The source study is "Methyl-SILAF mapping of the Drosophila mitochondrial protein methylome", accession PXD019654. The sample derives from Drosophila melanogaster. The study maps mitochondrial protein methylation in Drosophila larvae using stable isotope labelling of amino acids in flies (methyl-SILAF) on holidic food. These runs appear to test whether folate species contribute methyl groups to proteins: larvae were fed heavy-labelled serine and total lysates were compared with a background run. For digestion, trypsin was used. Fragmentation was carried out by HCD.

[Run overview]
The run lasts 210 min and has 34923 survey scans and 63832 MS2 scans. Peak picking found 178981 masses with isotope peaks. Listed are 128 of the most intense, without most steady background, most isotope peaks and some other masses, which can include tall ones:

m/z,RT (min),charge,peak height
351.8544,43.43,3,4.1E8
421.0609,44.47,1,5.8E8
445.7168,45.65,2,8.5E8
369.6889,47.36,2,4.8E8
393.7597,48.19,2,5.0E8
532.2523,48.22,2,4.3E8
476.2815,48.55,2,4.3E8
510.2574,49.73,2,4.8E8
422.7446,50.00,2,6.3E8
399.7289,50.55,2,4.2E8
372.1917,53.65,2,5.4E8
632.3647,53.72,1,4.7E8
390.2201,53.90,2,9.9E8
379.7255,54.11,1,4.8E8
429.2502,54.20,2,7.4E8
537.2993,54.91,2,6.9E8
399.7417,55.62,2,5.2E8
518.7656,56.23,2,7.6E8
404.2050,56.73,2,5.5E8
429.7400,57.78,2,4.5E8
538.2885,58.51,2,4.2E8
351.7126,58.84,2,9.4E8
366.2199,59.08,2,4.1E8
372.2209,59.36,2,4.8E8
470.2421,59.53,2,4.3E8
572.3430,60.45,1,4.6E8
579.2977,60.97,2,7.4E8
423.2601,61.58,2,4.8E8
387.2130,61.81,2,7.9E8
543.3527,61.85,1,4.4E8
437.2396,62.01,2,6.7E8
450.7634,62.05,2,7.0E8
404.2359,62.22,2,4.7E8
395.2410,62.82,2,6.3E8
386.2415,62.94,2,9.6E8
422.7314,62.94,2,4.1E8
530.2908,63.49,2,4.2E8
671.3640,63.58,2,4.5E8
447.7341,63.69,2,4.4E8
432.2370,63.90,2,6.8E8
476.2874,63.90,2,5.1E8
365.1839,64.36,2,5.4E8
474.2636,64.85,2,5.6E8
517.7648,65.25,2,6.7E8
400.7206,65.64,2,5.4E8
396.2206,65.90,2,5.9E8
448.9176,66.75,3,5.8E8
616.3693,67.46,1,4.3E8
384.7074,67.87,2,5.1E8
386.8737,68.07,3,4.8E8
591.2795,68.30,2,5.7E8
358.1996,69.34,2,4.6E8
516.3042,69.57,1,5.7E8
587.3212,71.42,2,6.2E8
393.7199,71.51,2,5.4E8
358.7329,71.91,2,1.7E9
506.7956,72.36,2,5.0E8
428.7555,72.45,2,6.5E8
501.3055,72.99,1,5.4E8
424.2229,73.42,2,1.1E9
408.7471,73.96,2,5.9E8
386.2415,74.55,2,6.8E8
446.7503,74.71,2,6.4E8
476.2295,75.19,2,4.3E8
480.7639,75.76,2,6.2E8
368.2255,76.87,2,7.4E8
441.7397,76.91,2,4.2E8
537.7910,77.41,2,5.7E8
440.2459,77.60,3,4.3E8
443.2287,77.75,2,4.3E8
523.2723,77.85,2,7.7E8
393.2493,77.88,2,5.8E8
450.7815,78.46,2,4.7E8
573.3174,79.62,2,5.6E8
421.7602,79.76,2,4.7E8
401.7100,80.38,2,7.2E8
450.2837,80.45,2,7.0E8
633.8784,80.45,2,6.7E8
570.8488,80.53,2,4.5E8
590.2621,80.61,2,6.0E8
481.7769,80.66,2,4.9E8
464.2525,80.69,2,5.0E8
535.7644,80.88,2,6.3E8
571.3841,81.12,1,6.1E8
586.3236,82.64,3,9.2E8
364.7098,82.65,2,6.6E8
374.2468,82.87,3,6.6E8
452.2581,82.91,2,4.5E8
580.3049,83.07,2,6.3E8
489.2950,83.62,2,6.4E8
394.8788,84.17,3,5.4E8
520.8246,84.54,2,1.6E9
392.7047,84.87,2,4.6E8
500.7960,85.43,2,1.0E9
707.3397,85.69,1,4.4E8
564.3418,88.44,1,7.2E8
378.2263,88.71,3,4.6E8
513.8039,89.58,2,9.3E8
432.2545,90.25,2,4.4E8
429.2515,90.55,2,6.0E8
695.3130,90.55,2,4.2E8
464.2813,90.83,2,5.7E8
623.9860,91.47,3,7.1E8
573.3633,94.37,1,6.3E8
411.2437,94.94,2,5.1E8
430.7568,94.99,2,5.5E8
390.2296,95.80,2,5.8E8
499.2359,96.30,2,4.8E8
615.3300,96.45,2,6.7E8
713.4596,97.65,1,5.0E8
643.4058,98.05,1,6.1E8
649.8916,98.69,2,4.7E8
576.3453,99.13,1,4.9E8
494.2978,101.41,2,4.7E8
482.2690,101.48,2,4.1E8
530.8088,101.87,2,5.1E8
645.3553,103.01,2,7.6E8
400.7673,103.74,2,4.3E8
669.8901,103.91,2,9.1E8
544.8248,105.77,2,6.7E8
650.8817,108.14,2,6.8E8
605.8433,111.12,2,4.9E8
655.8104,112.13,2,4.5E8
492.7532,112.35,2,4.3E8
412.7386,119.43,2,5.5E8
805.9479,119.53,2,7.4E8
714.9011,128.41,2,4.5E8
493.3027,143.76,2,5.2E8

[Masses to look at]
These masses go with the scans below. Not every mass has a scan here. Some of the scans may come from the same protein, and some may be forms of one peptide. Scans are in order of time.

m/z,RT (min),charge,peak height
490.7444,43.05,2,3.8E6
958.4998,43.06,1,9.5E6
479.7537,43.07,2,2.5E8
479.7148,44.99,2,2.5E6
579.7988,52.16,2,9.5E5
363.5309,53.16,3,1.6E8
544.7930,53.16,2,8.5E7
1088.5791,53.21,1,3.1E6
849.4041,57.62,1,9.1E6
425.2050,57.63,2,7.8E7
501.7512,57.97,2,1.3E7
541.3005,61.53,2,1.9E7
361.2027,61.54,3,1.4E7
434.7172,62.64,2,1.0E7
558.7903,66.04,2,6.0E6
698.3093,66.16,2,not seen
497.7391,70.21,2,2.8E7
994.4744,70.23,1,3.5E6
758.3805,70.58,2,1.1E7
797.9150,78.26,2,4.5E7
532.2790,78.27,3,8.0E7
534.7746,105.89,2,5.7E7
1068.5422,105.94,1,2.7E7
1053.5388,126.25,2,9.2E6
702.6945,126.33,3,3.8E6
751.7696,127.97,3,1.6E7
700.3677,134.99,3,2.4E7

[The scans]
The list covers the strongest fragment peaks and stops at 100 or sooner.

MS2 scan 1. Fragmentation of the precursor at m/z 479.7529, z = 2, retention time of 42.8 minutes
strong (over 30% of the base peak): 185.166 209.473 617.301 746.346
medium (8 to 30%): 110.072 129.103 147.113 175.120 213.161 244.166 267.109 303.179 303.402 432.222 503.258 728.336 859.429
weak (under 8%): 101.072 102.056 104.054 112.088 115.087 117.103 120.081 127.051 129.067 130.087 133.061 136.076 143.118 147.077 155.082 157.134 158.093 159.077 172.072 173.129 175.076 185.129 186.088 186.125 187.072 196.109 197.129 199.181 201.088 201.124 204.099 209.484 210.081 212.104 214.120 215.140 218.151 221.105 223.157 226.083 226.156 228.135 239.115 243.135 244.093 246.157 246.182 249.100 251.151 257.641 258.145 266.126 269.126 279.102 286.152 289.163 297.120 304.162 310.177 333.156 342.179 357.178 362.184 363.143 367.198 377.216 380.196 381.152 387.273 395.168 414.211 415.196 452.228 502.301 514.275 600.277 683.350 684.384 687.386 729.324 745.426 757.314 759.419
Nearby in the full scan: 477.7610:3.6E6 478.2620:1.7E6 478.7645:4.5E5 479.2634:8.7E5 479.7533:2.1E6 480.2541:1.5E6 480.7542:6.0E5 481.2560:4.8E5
Peak assignments:
175.120	y1 +R
246.157	y2 +A
303.179	y3 +G
432.222	y4 +E
503.258	y5 +A
617.301	y6 +N
746.346	y7 +E
859.429	y8 +I
213.161	b2 +VI
158.093	y1-NH3
286.152	y3-NH3
414.211	y4-H2O
415.196	y4-NH3
600.277	y6-NH3
728.336	y7-H2O
729.324	y7-NH3
185.166	a2
101.072	internal-GA-CO
129.067	internal-GA
159.077	internal-EG-CO
186.088	internal-NA
187.072	internal-EG
201.088	internal-AE
215.140	internal-IE-CO
226.083	internal-EN-H2O
243.135	internal-IE
244.093	internal-EN
357.178	internal-IEN
102.056	E immonium
112.088	R-NH3 immonium
Peptide: VIENAEGAR (confidence 99%)

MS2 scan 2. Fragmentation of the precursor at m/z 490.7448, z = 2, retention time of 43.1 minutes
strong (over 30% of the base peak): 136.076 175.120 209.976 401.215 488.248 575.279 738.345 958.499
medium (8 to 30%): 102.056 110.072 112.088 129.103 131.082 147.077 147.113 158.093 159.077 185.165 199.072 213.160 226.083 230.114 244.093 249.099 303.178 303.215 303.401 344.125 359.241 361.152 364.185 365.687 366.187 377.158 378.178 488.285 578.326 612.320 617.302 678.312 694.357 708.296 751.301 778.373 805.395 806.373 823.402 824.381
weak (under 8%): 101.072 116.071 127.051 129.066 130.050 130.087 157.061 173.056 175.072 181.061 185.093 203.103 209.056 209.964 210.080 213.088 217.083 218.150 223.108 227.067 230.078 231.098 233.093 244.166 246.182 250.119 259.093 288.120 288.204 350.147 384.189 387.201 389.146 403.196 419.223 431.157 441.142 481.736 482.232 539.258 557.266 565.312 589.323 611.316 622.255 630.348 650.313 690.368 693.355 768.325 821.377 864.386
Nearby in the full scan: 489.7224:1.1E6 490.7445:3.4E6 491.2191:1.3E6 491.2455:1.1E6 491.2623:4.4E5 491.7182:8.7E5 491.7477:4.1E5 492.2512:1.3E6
Relative to scan 1, the neutral mass is about 21.98 Da heavier. Shared peaks include that scan's b2, y1, y3 and y6. Moved by the same mass: scan 1's y7 to 768.325.
Peak assignments:
175.120	y1 +R
303.178	y3 +GA
617.302	y6 +NAE
768.325	y7 +E(na)
213.160	b2 +VI
364.185	b3 +E(na)
678.312	b6 +NAE
806.373	b8 +GA
158.093	y1-NH3
751.301	y7-NH3
864.386	y8-NH3
185.165	a2
650.313	a6
778.373	a8
481.736	prec-H2O²⁺
482.232	prec-NH3²⁺
102.056	E immonium
112.088	R-NH3 immonium
Peptide: VIENAEGAR + a sodium ion in place of a proton (+21.982 Da) (site open) (confidence 90%)

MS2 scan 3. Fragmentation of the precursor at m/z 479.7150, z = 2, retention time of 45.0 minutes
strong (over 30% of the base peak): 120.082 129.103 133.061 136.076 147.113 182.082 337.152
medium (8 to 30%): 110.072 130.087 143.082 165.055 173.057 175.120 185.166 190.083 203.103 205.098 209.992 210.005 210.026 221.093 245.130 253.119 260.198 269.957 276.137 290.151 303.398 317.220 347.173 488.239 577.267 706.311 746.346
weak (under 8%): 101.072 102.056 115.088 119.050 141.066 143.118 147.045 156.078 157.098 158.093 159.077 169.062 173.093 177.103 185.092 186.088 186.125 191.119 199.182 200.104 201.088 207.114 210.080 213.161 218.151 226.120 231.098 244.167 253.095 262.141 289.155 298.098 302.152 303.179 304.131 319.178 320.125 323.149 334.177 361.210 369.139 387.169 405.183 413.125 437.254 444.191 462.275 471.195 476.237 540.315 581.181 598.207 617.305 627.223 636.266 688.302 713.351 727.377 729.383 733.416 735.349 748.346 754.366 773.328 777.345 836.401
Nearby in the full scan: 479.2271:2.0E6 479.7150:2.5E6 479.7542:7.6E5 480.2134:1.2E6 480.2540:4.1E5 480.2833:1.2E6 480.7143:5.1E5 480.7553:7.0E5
Peak assignments:
182.082	y1 +Y
253.119	y2 +A
276.137	b2 +M(ox)K
405.183	b3 +E
577.267	b5 +TA
706.311	b6 +E
777.345	b7 +A
387.169	b3-H2O
688.302	b6-H2O
713.351	b7-CH4SO
102.056	E immonium
136.076	Y immonium
Peptide: M(ox)KETAEAY (confidence 60%)

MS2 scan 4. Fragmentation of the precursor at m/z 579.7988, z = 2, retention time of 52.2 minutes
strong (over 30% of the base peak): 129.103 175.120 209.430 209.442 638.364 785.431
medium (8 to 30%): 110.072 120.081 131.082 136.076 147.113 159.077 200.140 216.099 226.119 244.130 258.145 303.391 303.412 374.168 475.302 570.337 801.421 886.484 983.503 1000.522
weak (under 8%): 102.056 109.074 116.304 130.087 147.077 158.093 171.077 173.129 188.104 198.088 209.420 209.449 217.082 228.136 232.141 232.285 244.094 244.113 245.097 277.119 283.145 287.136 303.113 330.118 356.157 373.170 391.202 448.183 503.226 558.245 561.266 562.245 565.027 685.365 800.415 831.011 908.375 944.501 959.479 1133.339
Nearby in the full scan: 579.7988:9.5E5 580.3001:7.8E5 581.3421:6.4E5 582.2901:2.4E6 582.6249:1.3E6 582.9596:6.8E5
Peak assignments:
175.120	y1 +R
475.302	y4 +ATK
638.364	y5 +Y
785.431	y6 +F
886.484	y7 +T
1000.522	y8 +N
159.077	b2 +SA
374.168	b4 +NT
158.093	y1-NH3
983.503	y8-NH3
356.157	b4-H2O
503.226	b5-H2O
131.082	a2
287.136	internal-ANT
120.081	F immonium
136.076	Y immonium
Peptide: SANTFYATKR (confidence 99%)

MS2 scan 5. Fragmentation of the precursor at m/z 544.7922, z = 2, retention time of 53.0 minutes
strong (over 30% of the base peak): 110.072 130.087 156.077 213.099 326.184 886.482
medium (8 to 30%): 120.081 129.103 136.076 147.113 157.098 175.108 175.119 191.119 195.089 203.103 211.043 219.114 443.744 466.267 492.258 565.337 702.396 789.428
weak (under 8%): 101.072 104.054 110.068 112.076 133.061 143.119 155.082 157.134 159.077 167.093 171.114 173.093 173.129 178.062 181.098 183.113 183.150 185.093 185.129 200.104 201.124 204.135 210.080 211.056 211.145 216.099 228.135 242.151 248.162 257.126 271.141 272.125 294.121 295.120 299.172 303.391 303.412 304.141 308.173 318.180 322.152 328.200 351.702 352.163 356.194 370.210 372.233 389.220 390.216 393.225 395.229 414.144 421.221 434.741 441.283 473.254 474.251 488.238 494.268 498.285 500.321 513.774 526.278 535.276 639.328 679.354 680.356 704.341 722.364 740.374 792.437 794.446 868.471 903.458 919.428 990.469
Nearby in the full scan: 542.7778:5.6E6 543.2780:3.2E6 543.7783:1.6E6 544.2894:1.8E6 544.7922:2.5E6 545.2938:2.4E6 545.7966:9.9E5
Peak assignments:
147.113	y1 +K
248.162	y2 +T
395.229	y3 +F
466.267	y4 +A
565.337	y5 +V
702.396	y6 +H
351.702	y6²⁺
789.428	y7 +S
886.482	y8 +P
443.744	y8²⁺
494.268	y9²⁺ +T
203.103	b2 +TT
129.103	y1-H2O
130.087	y1-NH3
868.471	y8-H2O
434.741	y8-H2O²⁺
185.093	b2-H2O
175.108	a2
304.141	internal-PSH-H2O
308.173	internal-HVA
318.180	internal-VAF
322.152	internal-PSH
421.221	internal-PSHV
492.258	internal-PSHVA
639.328	internal-PSHVAF
110.072	H immonium
120.081	F immonium
Peptide: TTPSHVAFTK (confidence 99%)

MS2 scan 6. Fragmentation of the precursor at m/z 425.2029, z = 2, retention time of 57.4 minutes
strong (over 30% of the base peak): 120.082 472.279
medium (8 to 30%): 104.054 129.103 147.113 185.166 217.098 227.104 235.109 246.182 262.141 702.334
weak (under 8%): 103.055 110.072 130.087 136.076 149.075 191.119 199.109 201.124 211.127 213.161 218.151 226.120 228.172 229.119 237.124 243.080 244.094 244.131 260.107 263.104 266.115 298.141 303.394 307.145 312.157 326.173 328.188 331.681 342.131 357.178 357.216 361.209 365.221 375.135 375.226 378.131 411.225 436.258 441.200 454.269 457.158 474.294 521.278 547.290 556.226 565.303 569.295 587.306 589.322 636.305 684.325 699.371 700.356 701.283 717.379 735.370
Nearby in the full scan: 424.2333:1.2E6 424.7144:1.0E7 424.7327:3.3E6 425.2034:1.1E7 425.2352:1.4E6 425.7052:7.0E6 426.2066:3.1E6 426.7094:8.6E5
Peak assignments:
147.113	y1 +K
246.182	y2 +V
375.226	y3 +E
472.279	y4 +P
587.306	y5 +D
702.334	y6 +D
263.104	b2 +FD
378.131	b3 +D
129.103	y1-H2O
130.087	y1-NH3
228.172	y2-H2O
357.216	y3-H2O
454.269	y4-H2O
569.295	y5-H2O
684.325	y6-H2O
235.109	a2
199.109	internal-PE-CO
201.124	internal-EV-CO
227.104	internal-PE
229.119	internal-EV
326.173	internal-PEV
342.131	internal-DPE
441.200	internal-DPEV
457.158	internal-DDPE
120.082	F immonium
Peptide: FDDPEVK (confidence 90%)

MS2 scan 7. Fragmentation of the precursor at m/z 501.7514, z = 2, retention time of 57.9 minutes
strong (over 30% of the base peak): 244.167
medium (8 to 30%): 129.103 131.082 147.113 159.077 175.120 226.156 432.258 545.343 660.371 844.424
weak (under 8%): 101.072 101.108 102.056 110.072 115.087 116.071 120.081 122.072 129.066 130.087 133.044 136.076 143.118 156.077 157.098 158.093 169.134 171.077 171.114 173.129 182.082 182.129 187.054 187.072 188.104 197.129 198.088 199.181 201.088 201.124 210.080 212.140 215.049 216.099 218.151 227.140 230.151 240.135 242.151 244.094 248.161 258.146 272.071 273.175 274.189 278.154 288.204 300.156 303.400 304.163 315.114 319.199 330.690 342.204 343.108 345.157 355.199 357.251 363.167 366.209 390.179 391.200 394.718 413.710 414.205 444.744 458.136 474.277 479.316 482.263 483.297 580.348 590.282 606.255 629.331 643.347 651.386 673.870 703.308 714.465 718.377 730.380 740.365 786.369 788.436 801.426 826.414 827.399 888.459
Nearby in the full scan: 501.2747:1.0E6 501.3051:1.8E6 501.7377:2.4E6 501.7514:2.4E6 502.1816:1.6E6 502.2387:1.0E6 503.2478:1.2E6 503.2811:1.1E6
Relative to scan 4, the neutral mass is about 156.09 Da lighter. Shared peaks include scan 4's b2. Shifted by that mass: that scan's y4 to 319.199 (y3 here), y5 to 482.263 (y4 here), y6 to 629.331 (y5 here), y7 to 730.380 (y6 here), y8 to 844.424 (y7 here).
Peak assignments:
147.113	y1 +K
248.161	y2 +T
319.199	y3 +A
482.263	y4 +Y
629.331	y5 +F
730.380	y6 +T
844.424	y7 +N
159.077	b2 +SA
129.103	y1-H2O
130.087	y1-NH3
230.151	y2-H2O
826.414	y7-H2O
827.399	y7-NH3
413.710	y7-H2O²⁺
414.205	y7-NH3²⁺
131.082	a2
345.157	internal-NTF-H2O
363.167	internal-NTF
101.108	K immonium
120.081	F immonium
136.076	Y immonium
Peptide: SANTFYATK (confidence 99%)

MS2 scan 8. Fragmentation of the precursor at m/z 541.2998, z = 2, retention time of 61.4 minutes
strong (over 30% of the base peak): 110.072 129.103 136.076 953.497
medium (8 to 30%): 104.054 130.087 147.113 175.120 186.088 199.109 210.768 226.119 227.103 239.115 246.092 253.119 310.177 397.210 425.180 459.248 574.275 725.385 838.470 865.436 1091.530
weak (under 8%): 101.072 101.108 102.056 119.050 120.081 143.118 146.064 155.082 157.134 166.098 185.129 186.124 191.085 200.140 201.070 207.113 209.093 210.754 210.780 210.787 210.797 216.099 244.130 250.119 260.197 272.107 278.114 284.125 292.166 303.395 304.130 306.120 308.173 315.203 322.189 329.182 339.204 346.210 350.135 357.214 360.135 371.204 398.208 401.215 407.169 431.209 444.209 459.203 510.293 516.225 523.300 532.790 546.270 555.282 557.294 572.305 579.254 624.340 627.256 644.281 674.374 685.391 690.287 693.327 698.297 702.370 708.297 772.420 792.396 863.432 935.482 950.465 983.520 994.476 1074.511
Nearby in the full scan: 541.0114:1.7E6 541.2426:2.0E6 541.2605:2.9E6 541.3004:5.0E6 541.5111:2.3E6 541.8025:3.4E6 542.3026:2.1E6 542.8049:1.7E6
Peak assignments:
147.113	y1 +K
310.177	y2 +Y
397.210	y3 +S
510.293	y4 +L
624.340	y5 +N
725.385	y6 +T
838.470	y7 +I
953.497	y8 +D
244.130	b2 +KD
357.214	b3 +I
572.305	b5 +TN
685.391	b6 +L
772.420	b7 +S
935.482	b8 +Y
129.103	y1-H2O
130.087	y1-NH3
292.166	y2-H2O
226.119	b2-H2O
227.103	b2-NH3
339.204	b3-H2O
555.282	b5-NH3
101.108	a1
532.790	prec-NH3²⁺
329.182	internal-ITN
444.209	internal-DITN
136.076	Y immonium
Peptide: KDITNLSYK (confidence 99%)

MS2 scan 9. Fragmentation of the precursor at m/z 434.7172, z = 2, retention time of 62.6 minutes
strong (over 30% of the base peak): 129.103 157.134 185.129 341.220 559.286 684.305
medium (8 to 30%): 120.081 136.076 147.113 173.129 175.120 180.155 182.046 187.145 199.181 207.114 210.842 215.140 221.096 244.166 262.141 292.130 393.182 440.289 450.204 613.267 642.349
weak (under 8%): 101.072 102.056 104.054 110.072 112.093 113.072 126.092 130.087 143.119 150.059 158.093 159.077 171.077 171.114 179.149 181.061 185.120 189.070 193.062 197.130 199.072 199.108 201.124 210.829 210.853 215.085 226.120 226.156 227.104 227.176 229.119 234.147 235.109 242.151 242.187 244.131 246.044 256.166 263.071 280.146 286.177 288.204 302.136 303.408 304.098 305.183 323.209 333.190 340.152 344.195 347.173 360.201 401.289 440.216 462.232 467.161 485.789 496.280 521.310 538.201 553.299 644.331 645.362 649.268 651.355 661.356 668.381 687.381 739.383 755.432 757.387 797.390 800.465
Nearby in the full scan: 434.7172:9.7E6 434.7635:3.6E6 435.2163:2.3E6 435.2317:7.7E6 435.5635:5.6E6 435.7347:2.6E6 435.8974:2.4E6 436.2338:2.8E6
Peak assignments:
147.113	y1 +K
262.141	y2 +D
393.182	y3 +M
450.204	y4 +G
613.267	y5 +Y
684.305	y6 +A
797.390	y7 +L
185.129	b2 +AL
256.166	b3 +A
129.103	y1-H2O
130.087	y1-NH3
244.131	y2-H2O
157.134	a2
292.130	internal-AYG
304.098	internal-GMD
467.161	internal-YGMD
104.054	M immonium
136.076	Y immonium
Peptide: ALAYGMDK (confidence 99%)

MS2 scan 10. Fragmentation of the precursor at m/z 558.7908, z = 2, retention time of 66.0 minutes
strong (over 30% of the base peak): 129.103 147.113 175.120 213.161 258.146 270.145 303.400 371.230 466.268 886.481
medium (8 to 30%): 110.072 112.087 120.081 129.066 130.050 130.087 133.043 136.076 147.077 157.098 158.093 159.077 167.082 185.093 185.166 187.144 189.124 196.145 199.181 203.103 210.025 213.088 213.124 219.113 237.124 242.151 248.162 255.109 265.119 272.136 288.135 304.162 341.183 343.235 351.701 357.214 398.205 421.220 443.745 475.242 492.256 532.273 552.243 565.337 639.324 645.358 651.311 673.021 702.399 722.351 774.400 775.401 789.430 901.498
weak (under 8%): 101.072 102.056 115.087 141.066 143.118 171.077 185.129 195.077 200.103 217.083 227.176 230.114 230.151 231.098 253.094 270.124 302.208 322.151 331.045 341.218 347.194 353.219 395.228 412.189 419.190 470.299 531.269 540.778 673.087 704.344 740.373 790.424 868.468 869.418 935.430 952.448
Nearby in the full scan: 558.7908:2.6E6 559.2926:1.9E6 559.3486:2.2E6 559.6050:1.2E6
Relative to scan 5, the neutral mass is about 28.00 Da heavier. The peaks in common include that scan's y3, y4, y5, y6, y6²⁺, y7, y8 and y8²⁺. Shifted by that mass: that scan's b2 to 231.098.
Peak assignments:
147.113	y1 +K
248.162	y2 +T
395.228	y3 +F
466.268	y4 +A
565.337	y5 +V
702.399	y6 +H
351.701	y6²⁺
789.430	y7 +S
886.481	y8 +P
443.745	y8²⁺
130.050	b1 +(fo)-T
231.098	b2 +T
552.243	b5 +PSH
651.311	b6 +V
722.351	b7 +A
869.418	b8 +F
129.103	y1-H2O
130.087	y1-NH3
230.151	y2-H2O
868.468	y8-H2O
213.088	b2-H2O
704.344	b7-H2O
952.448	b9-H2O
102.056	a1
203.103	a2
322.151	internal-PSH
421.220	internal-PSHV
492.256	internal-PSHVA
639.324	internal-PSHVAF
110.072	H immonium
120.081	F immonium
Peptide: (fo)-TTPSHVAFTK (confidence 85%)

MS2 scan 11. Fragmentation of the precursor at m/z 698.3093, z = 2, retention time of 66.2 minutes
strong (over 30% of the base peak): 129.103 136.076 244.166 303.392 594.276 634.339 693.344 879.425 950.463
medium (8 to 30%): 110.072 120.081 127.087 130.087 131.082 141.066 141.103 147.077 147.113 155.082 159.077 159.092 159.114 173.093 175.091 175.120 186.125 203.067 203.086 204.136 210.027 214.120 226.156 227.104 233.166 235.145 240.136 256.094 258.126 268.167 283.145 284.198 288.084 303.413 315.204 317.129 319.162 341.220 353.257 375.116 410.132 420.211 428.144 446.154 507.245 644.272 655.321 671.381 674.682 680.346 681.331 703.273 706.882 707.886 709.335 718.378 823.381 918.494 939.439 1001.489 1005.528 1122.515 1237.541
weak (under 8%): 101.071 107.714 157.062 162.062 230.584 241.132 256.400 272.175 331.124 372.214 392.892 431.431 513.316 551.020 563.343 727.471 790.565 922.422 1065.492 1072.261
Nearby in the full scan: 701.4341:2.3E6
Peak assignments:
147.113	y1 +K
204.136	y2 +G
319.162	y3 +D
420.211	y4 +T
507.245	y5 +S
594.276	y6 +S
693.344	y7 +V
879.425	y8 +W
950.463	y9 +A
1065.492	y10 +D
1122.515	y11 +G
1237.541	y12 +N(deam)
159.077	b2 +AS
331.124	b4 +N(deam)G
446.154	b5 +D
703.273	b7 +AW
129.103	y1-H2O
130.087	y1-NH3
186.125	y2-H2O
141.066	b2-H2O
256.094	b3-H2O
428.144	b5-H2O
131.082	a2
288.084	internal-N(deam)GD
375.116	internal-SN(deam)GD
159.092	W immonium
Peptide: ASN(deam)GDAWVSSTDGK (confidence 99%)

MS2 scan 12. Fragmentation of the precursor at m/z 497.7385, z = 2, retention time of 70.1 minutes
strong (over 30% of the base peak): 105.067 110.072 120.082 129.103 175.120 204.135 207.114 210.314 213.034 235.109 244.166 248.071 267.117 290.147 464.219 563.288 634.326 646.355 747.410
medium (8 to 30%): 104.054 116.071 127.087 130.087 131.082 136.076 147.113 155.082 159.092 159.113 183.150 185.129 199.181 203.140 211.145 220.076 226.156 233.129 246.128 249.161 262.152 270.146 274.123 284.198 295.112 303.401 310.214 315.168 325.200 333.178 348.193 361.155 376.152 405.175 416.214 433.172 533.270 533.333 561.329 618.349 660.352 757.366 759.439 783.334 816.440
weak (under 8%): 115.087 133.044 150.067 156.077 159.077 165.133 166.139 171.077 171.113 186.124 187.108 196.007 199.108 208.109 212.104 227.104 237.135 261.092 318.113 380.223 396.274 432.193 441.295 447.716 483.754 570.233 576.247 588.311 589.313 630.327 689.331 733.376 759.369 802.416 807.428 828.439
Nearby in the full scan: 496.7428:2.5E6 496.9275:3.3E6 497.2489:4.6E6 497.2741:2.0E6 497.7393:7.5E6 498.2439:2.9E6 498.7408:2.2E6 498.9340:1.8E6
Peak assignments:
147.113	y1 +K
204.135	y2 +G
333.178	y3 +E
464.219	y4 +M
563.288	y5 +V
634.326	y6 +A
747.410	y7 +L
248.071	b2 +SC(cam)
361.155	b3 +L
432.193	b4 +A
129.103	y1-H2O
130.087	y1-NH3
186.124	y2-H2O
187.108	y2-NH3
315.168	y3-H2O
220.076	a2
284.198	internal-LAV
318.113	internal-MEG
104.054	M immonium
133.044	C(cam) immonium
Peptide: SC(cam)LAVMEGK (confidence 99%)

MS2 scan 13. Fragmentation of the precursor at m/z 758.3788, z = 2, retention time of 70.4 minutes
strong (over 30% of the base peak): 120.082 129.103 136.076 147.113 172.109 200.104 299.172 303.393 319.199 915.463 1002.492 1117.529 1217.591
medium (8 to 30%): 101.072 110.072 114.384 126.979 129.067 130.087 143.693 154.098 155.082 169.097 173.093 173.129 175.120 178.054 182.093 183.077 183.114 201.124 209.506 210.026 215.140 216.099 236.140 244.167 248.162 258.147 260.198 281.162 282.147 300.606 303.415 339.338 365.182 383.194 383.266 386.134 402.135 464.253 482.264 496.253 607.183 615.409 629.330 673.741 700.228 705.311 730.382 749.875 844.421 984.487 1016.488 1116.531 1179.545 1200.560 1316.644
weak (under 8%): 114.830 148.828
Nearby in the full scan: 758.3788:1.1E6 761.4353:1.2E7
Compared with scan 7, this peptide measures about 513.25 Da heavier. Recurring here: that scan's y1, y2, y3, y4, y5, y6 and y7.
Peak assignments:
147.113	y1 +K
248.162	y2 +T
319.199	y3 +A
482.264	y4 +Y
629.330	y5 +F
730.382	y6 +T
844.421	y7 +N
915.463	y8 +A
1002.492	y9 +S
1116.531	y10 +N
1217.591	y11 +T
1316.644	y12 +V
200.104	b2 +QA
299.172	b3 +V
129.103	y1-H2O
130.087	y1-NH3
464.253	y4-H2O
984.487	y9-H2O
1200.560	y11-NH3
182.093	b2-H2O
183.077	b2-NH3
281.162	b3-H2O
282.147	b3-NH3
383.194	b4-NH3
496.253	b5-H2O
1016.488	b10-H2O
1179.545	b11-H2O
101.072	a1
172.109	a2
749.875	prec-NH3²⁺
155.082	internal-AT-H2O
173.093	internal-AT
173.129	internal-VT-CO
183.114	internal-VT-H2O
201.124	internal-VT
216.099	internal-TN
120.082	F immonium
136.076	Y immonium
1117.529	y10+i
Peptide: QAVTNSANTFYATK (confidence 99%)

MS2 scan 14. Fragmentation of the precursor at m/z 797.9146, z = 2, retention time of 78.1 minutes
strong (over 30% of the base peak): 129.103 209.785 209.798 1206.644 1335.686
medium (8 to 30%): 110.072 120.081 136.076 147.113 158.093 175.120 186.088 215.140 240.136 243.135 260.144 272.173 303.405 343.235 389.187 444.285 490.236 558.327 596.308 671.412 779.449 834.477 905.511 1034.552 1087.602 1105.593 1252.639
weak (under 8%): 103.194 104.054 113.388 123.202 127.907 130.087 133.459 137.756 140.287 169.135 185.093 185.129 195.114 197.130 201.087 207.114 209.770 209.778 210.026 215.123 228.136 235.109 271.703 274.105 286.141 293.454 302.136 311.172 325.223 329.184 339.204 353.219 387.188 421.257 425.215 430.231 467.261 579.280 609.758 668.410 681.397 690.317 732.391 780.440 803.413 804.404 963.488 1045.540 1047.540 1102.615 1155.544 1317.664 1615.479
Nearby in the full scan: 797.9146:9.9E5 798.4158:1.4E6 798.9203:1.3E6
Peak assignments:
147.113	y1 +K
343.235	y3 +PV
444.285	y4 +T
558.327	y5 +N
671.412	y6 +L
834.477	y7 +Y
905.511	y8 +A
1034.552	y9 +E
1105.593	y10 +A
1206.644	y11 +T
1335.686	y12 +E
732.391	y13²⁺ +K
260.144	b2 +MK
389.187	b3 +E
490.236	b4 +T
690.317	b6 +AE
129.103	y1-H2O
130.087	y1-NH3
325.223	y3-H2O
1317.664	y12-H2O
302.136	internal-ETA
311.172	internal-LNT-H2O
329.184	internal-LNT
430.231	internal-KETA
104.054	M immonium
136.076	Y immonium
Peptide: MKETAEAYLNTPVK (confidence 99%)

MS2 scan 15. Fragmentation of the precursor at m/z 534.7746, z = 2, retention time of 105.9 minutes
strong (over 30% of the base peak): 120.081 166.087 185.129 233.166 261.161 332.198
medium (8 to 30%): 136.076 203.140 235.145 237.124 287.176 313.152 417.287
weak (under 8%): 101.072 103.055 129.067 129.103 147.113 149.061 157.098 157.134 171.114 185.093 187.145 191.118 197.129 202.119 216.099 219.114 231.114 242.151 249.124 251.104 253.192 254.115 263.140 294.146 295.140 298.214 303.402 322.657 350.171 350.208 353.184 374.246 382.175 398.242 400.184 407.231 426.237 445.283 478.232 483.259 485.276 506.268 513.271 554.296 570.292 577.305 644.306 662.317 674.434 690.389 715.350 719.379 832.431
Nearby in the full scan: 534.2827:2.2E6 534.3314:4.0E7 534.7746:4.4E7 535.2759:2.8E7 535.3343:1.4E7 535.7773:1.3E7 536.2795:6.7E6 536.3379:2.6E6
Peak assignments:
166.087	y1 +F
237.124	y2 +A
294.146	y3 +G
407.231	y4 +I
719.379	y7 +PSQ
263.140	b2 +VY
350.171	b3 +S
662.317	b6 +PSQ
832.431	b8 +IG
219.114	y2-H2O
644.306	b6-H2O
235.145	a2
242.151	internal-IGA
295.140	internal-PSQ-H2O
313.152	internal-PSQ
400.184	internal-SPSQ
426.237	internal-PSQI
483.259	internal-PSQIG
554.296	internal-PSQIGA
101.072	Q immonium
120.081	F immonium
136.076	Y immonium
Peptide: VYSPSQIGAF (confidence 99%)

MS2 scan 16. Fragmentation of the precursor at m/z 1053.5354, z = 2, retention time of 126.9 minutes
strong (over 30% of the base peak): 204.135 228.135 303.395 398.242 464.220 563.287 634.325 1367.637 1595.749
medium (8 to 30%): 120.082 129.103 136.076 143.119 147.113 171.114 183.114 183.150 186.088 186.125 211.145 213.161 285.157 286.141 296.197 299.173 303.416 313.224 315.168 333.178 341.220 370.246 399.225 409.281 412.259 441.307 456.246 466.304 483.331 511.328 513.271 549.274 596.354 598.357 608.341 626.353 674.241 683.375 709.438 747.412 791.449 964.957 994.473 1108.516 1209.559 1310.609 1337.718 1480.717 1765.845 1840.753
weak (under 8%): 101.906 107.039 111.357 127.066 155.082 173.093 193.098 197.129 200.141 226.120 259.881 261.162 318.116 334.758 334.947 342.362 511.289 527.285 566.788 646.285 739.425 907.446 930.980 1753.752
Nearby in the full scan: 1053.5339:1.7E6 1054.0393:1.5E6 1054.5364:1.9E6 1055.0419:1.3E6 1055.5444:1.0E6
Compared with scan 12, this peptide measures about 1111.59 Da heavier. Shared peaks include that scan's y1, y2, y3, y4, y5, y6 and y7.
Peak assignments:
147.113	y1 +K
204.135	y2 +G
333.178	y3 +E
464.220	y4 +M
563.287	y5 +V
634.325	y6 +A
747.412	y7 +L
907.446	y8 +C(cam)
994.473	y9 +S
1108.516	y10 +N
1209.559	y11 +T
1310.609	y12 +T
1367.637	y13 +G
1480.717	y14 +L
1595.749	y15 +D
1765.845	y17 +GI
228.135	b3 +GAV
341.220	b4 +I
398.242	b5 +G
511.328	b6 +I
626.353	b7 +D
129.103	y1-H2O
186.125	y2-H2O
315.168	y3-H2O
608.341	b7-H2O
200.141	a3
313.224	a4
370.246	a5
483.331	a6
598.357	a7
143.119	internal-AV-CO
171.114	internal-AV
213.161	internal-VI
286.141	internal-GID
399.225	internal-IGID
Peptide: GAVIGIDLGTTNSC(cam)LAVMEGK (confidence 99%)

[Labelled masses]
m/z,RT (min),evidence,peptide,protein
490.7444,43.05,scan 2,"VIENAEGAR and a sodium ion in place of a proton (+21.982 Da), position not fixed by the fragments",Hsc70-5
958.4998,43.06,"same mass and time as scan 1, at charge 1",VIENAEGAR,Hsc70-5
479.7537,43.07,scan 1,VIENAEGAR,Hsc70-5
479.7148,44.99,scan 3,M(ox)KETAEAY (uncertain),"Hsc70-5 (or a close relative), if the peptide is right"
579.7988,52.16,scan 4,SANTFYATKR,Hsc70-5
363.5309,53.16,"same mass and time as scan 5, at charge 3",TTPSHVAFTK,Hsc70-5
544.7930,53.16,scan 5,TTPSHVAFTK,Hsc70-5
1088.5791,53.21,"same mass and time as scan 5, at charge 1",TTPSHVAFTK,Hsc70-5
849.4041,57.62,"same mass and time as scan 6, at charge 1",FDDPEVK,Hsc70-5
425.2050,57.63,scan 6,FDDPEVK,Hsc70-5
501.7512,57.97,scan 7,SANTFYATK,Hsc70-5
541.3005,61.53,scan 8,KDITNLSYK,Hsc70-5
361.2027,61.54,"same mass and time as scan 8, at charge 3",KDITNLSYK,Hsc70-5
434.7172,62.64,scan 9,ALAYGMDK,Hsc70-5
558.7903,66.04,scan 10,(fo)-TTPSHVAFTK,Hsc70-5
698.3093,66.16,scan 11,ASN(deam)GDAWVSSTDGK,Hsc70-5
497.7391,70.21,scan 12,SC(cam)LAVMEGK,Hsc70-5
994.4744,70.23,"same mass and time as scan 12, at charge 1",SC(cam)LAVMEGK,Hsc70-5
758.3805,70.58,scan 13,QAVTNSANTFYATK,Hsc70-5
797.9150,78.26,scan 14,MKETAEAYLNTPVK,Hsc70-5
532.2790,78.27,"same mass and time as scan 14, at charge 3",MKETAEAYLNTPVK,Hsc70-5
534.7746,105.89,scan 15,VYSPSQIGAF,Hsc70-5
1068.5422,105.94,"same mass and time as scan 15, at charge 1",VYSPSQIGAF,Hsc70-5
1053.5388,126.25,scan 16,GAVIGIDLGTTNSC(cam)LAVMEGK,Hsc70-5
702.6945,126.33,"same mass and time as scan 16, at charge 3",GAVIGIDLGTTNSC(cam)LAVMEGK,Hsc70-5
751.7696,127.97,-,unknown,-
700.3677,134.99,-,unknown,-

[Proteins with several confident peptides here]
- Scans 1, 2, 4, 5, 6, 7, 8, 9, 10, 11, 12, 13, 14, 15 and 16: 13 peptides of Heat shock 70 kDa protein cognate 5 (Hsc70-5, P29845). These scans cover residues 52-72, 76-94, 107-121, 127-142, 146-169, 174-187 and 227-234 of its 686 residues. Scan 3 may belong here too.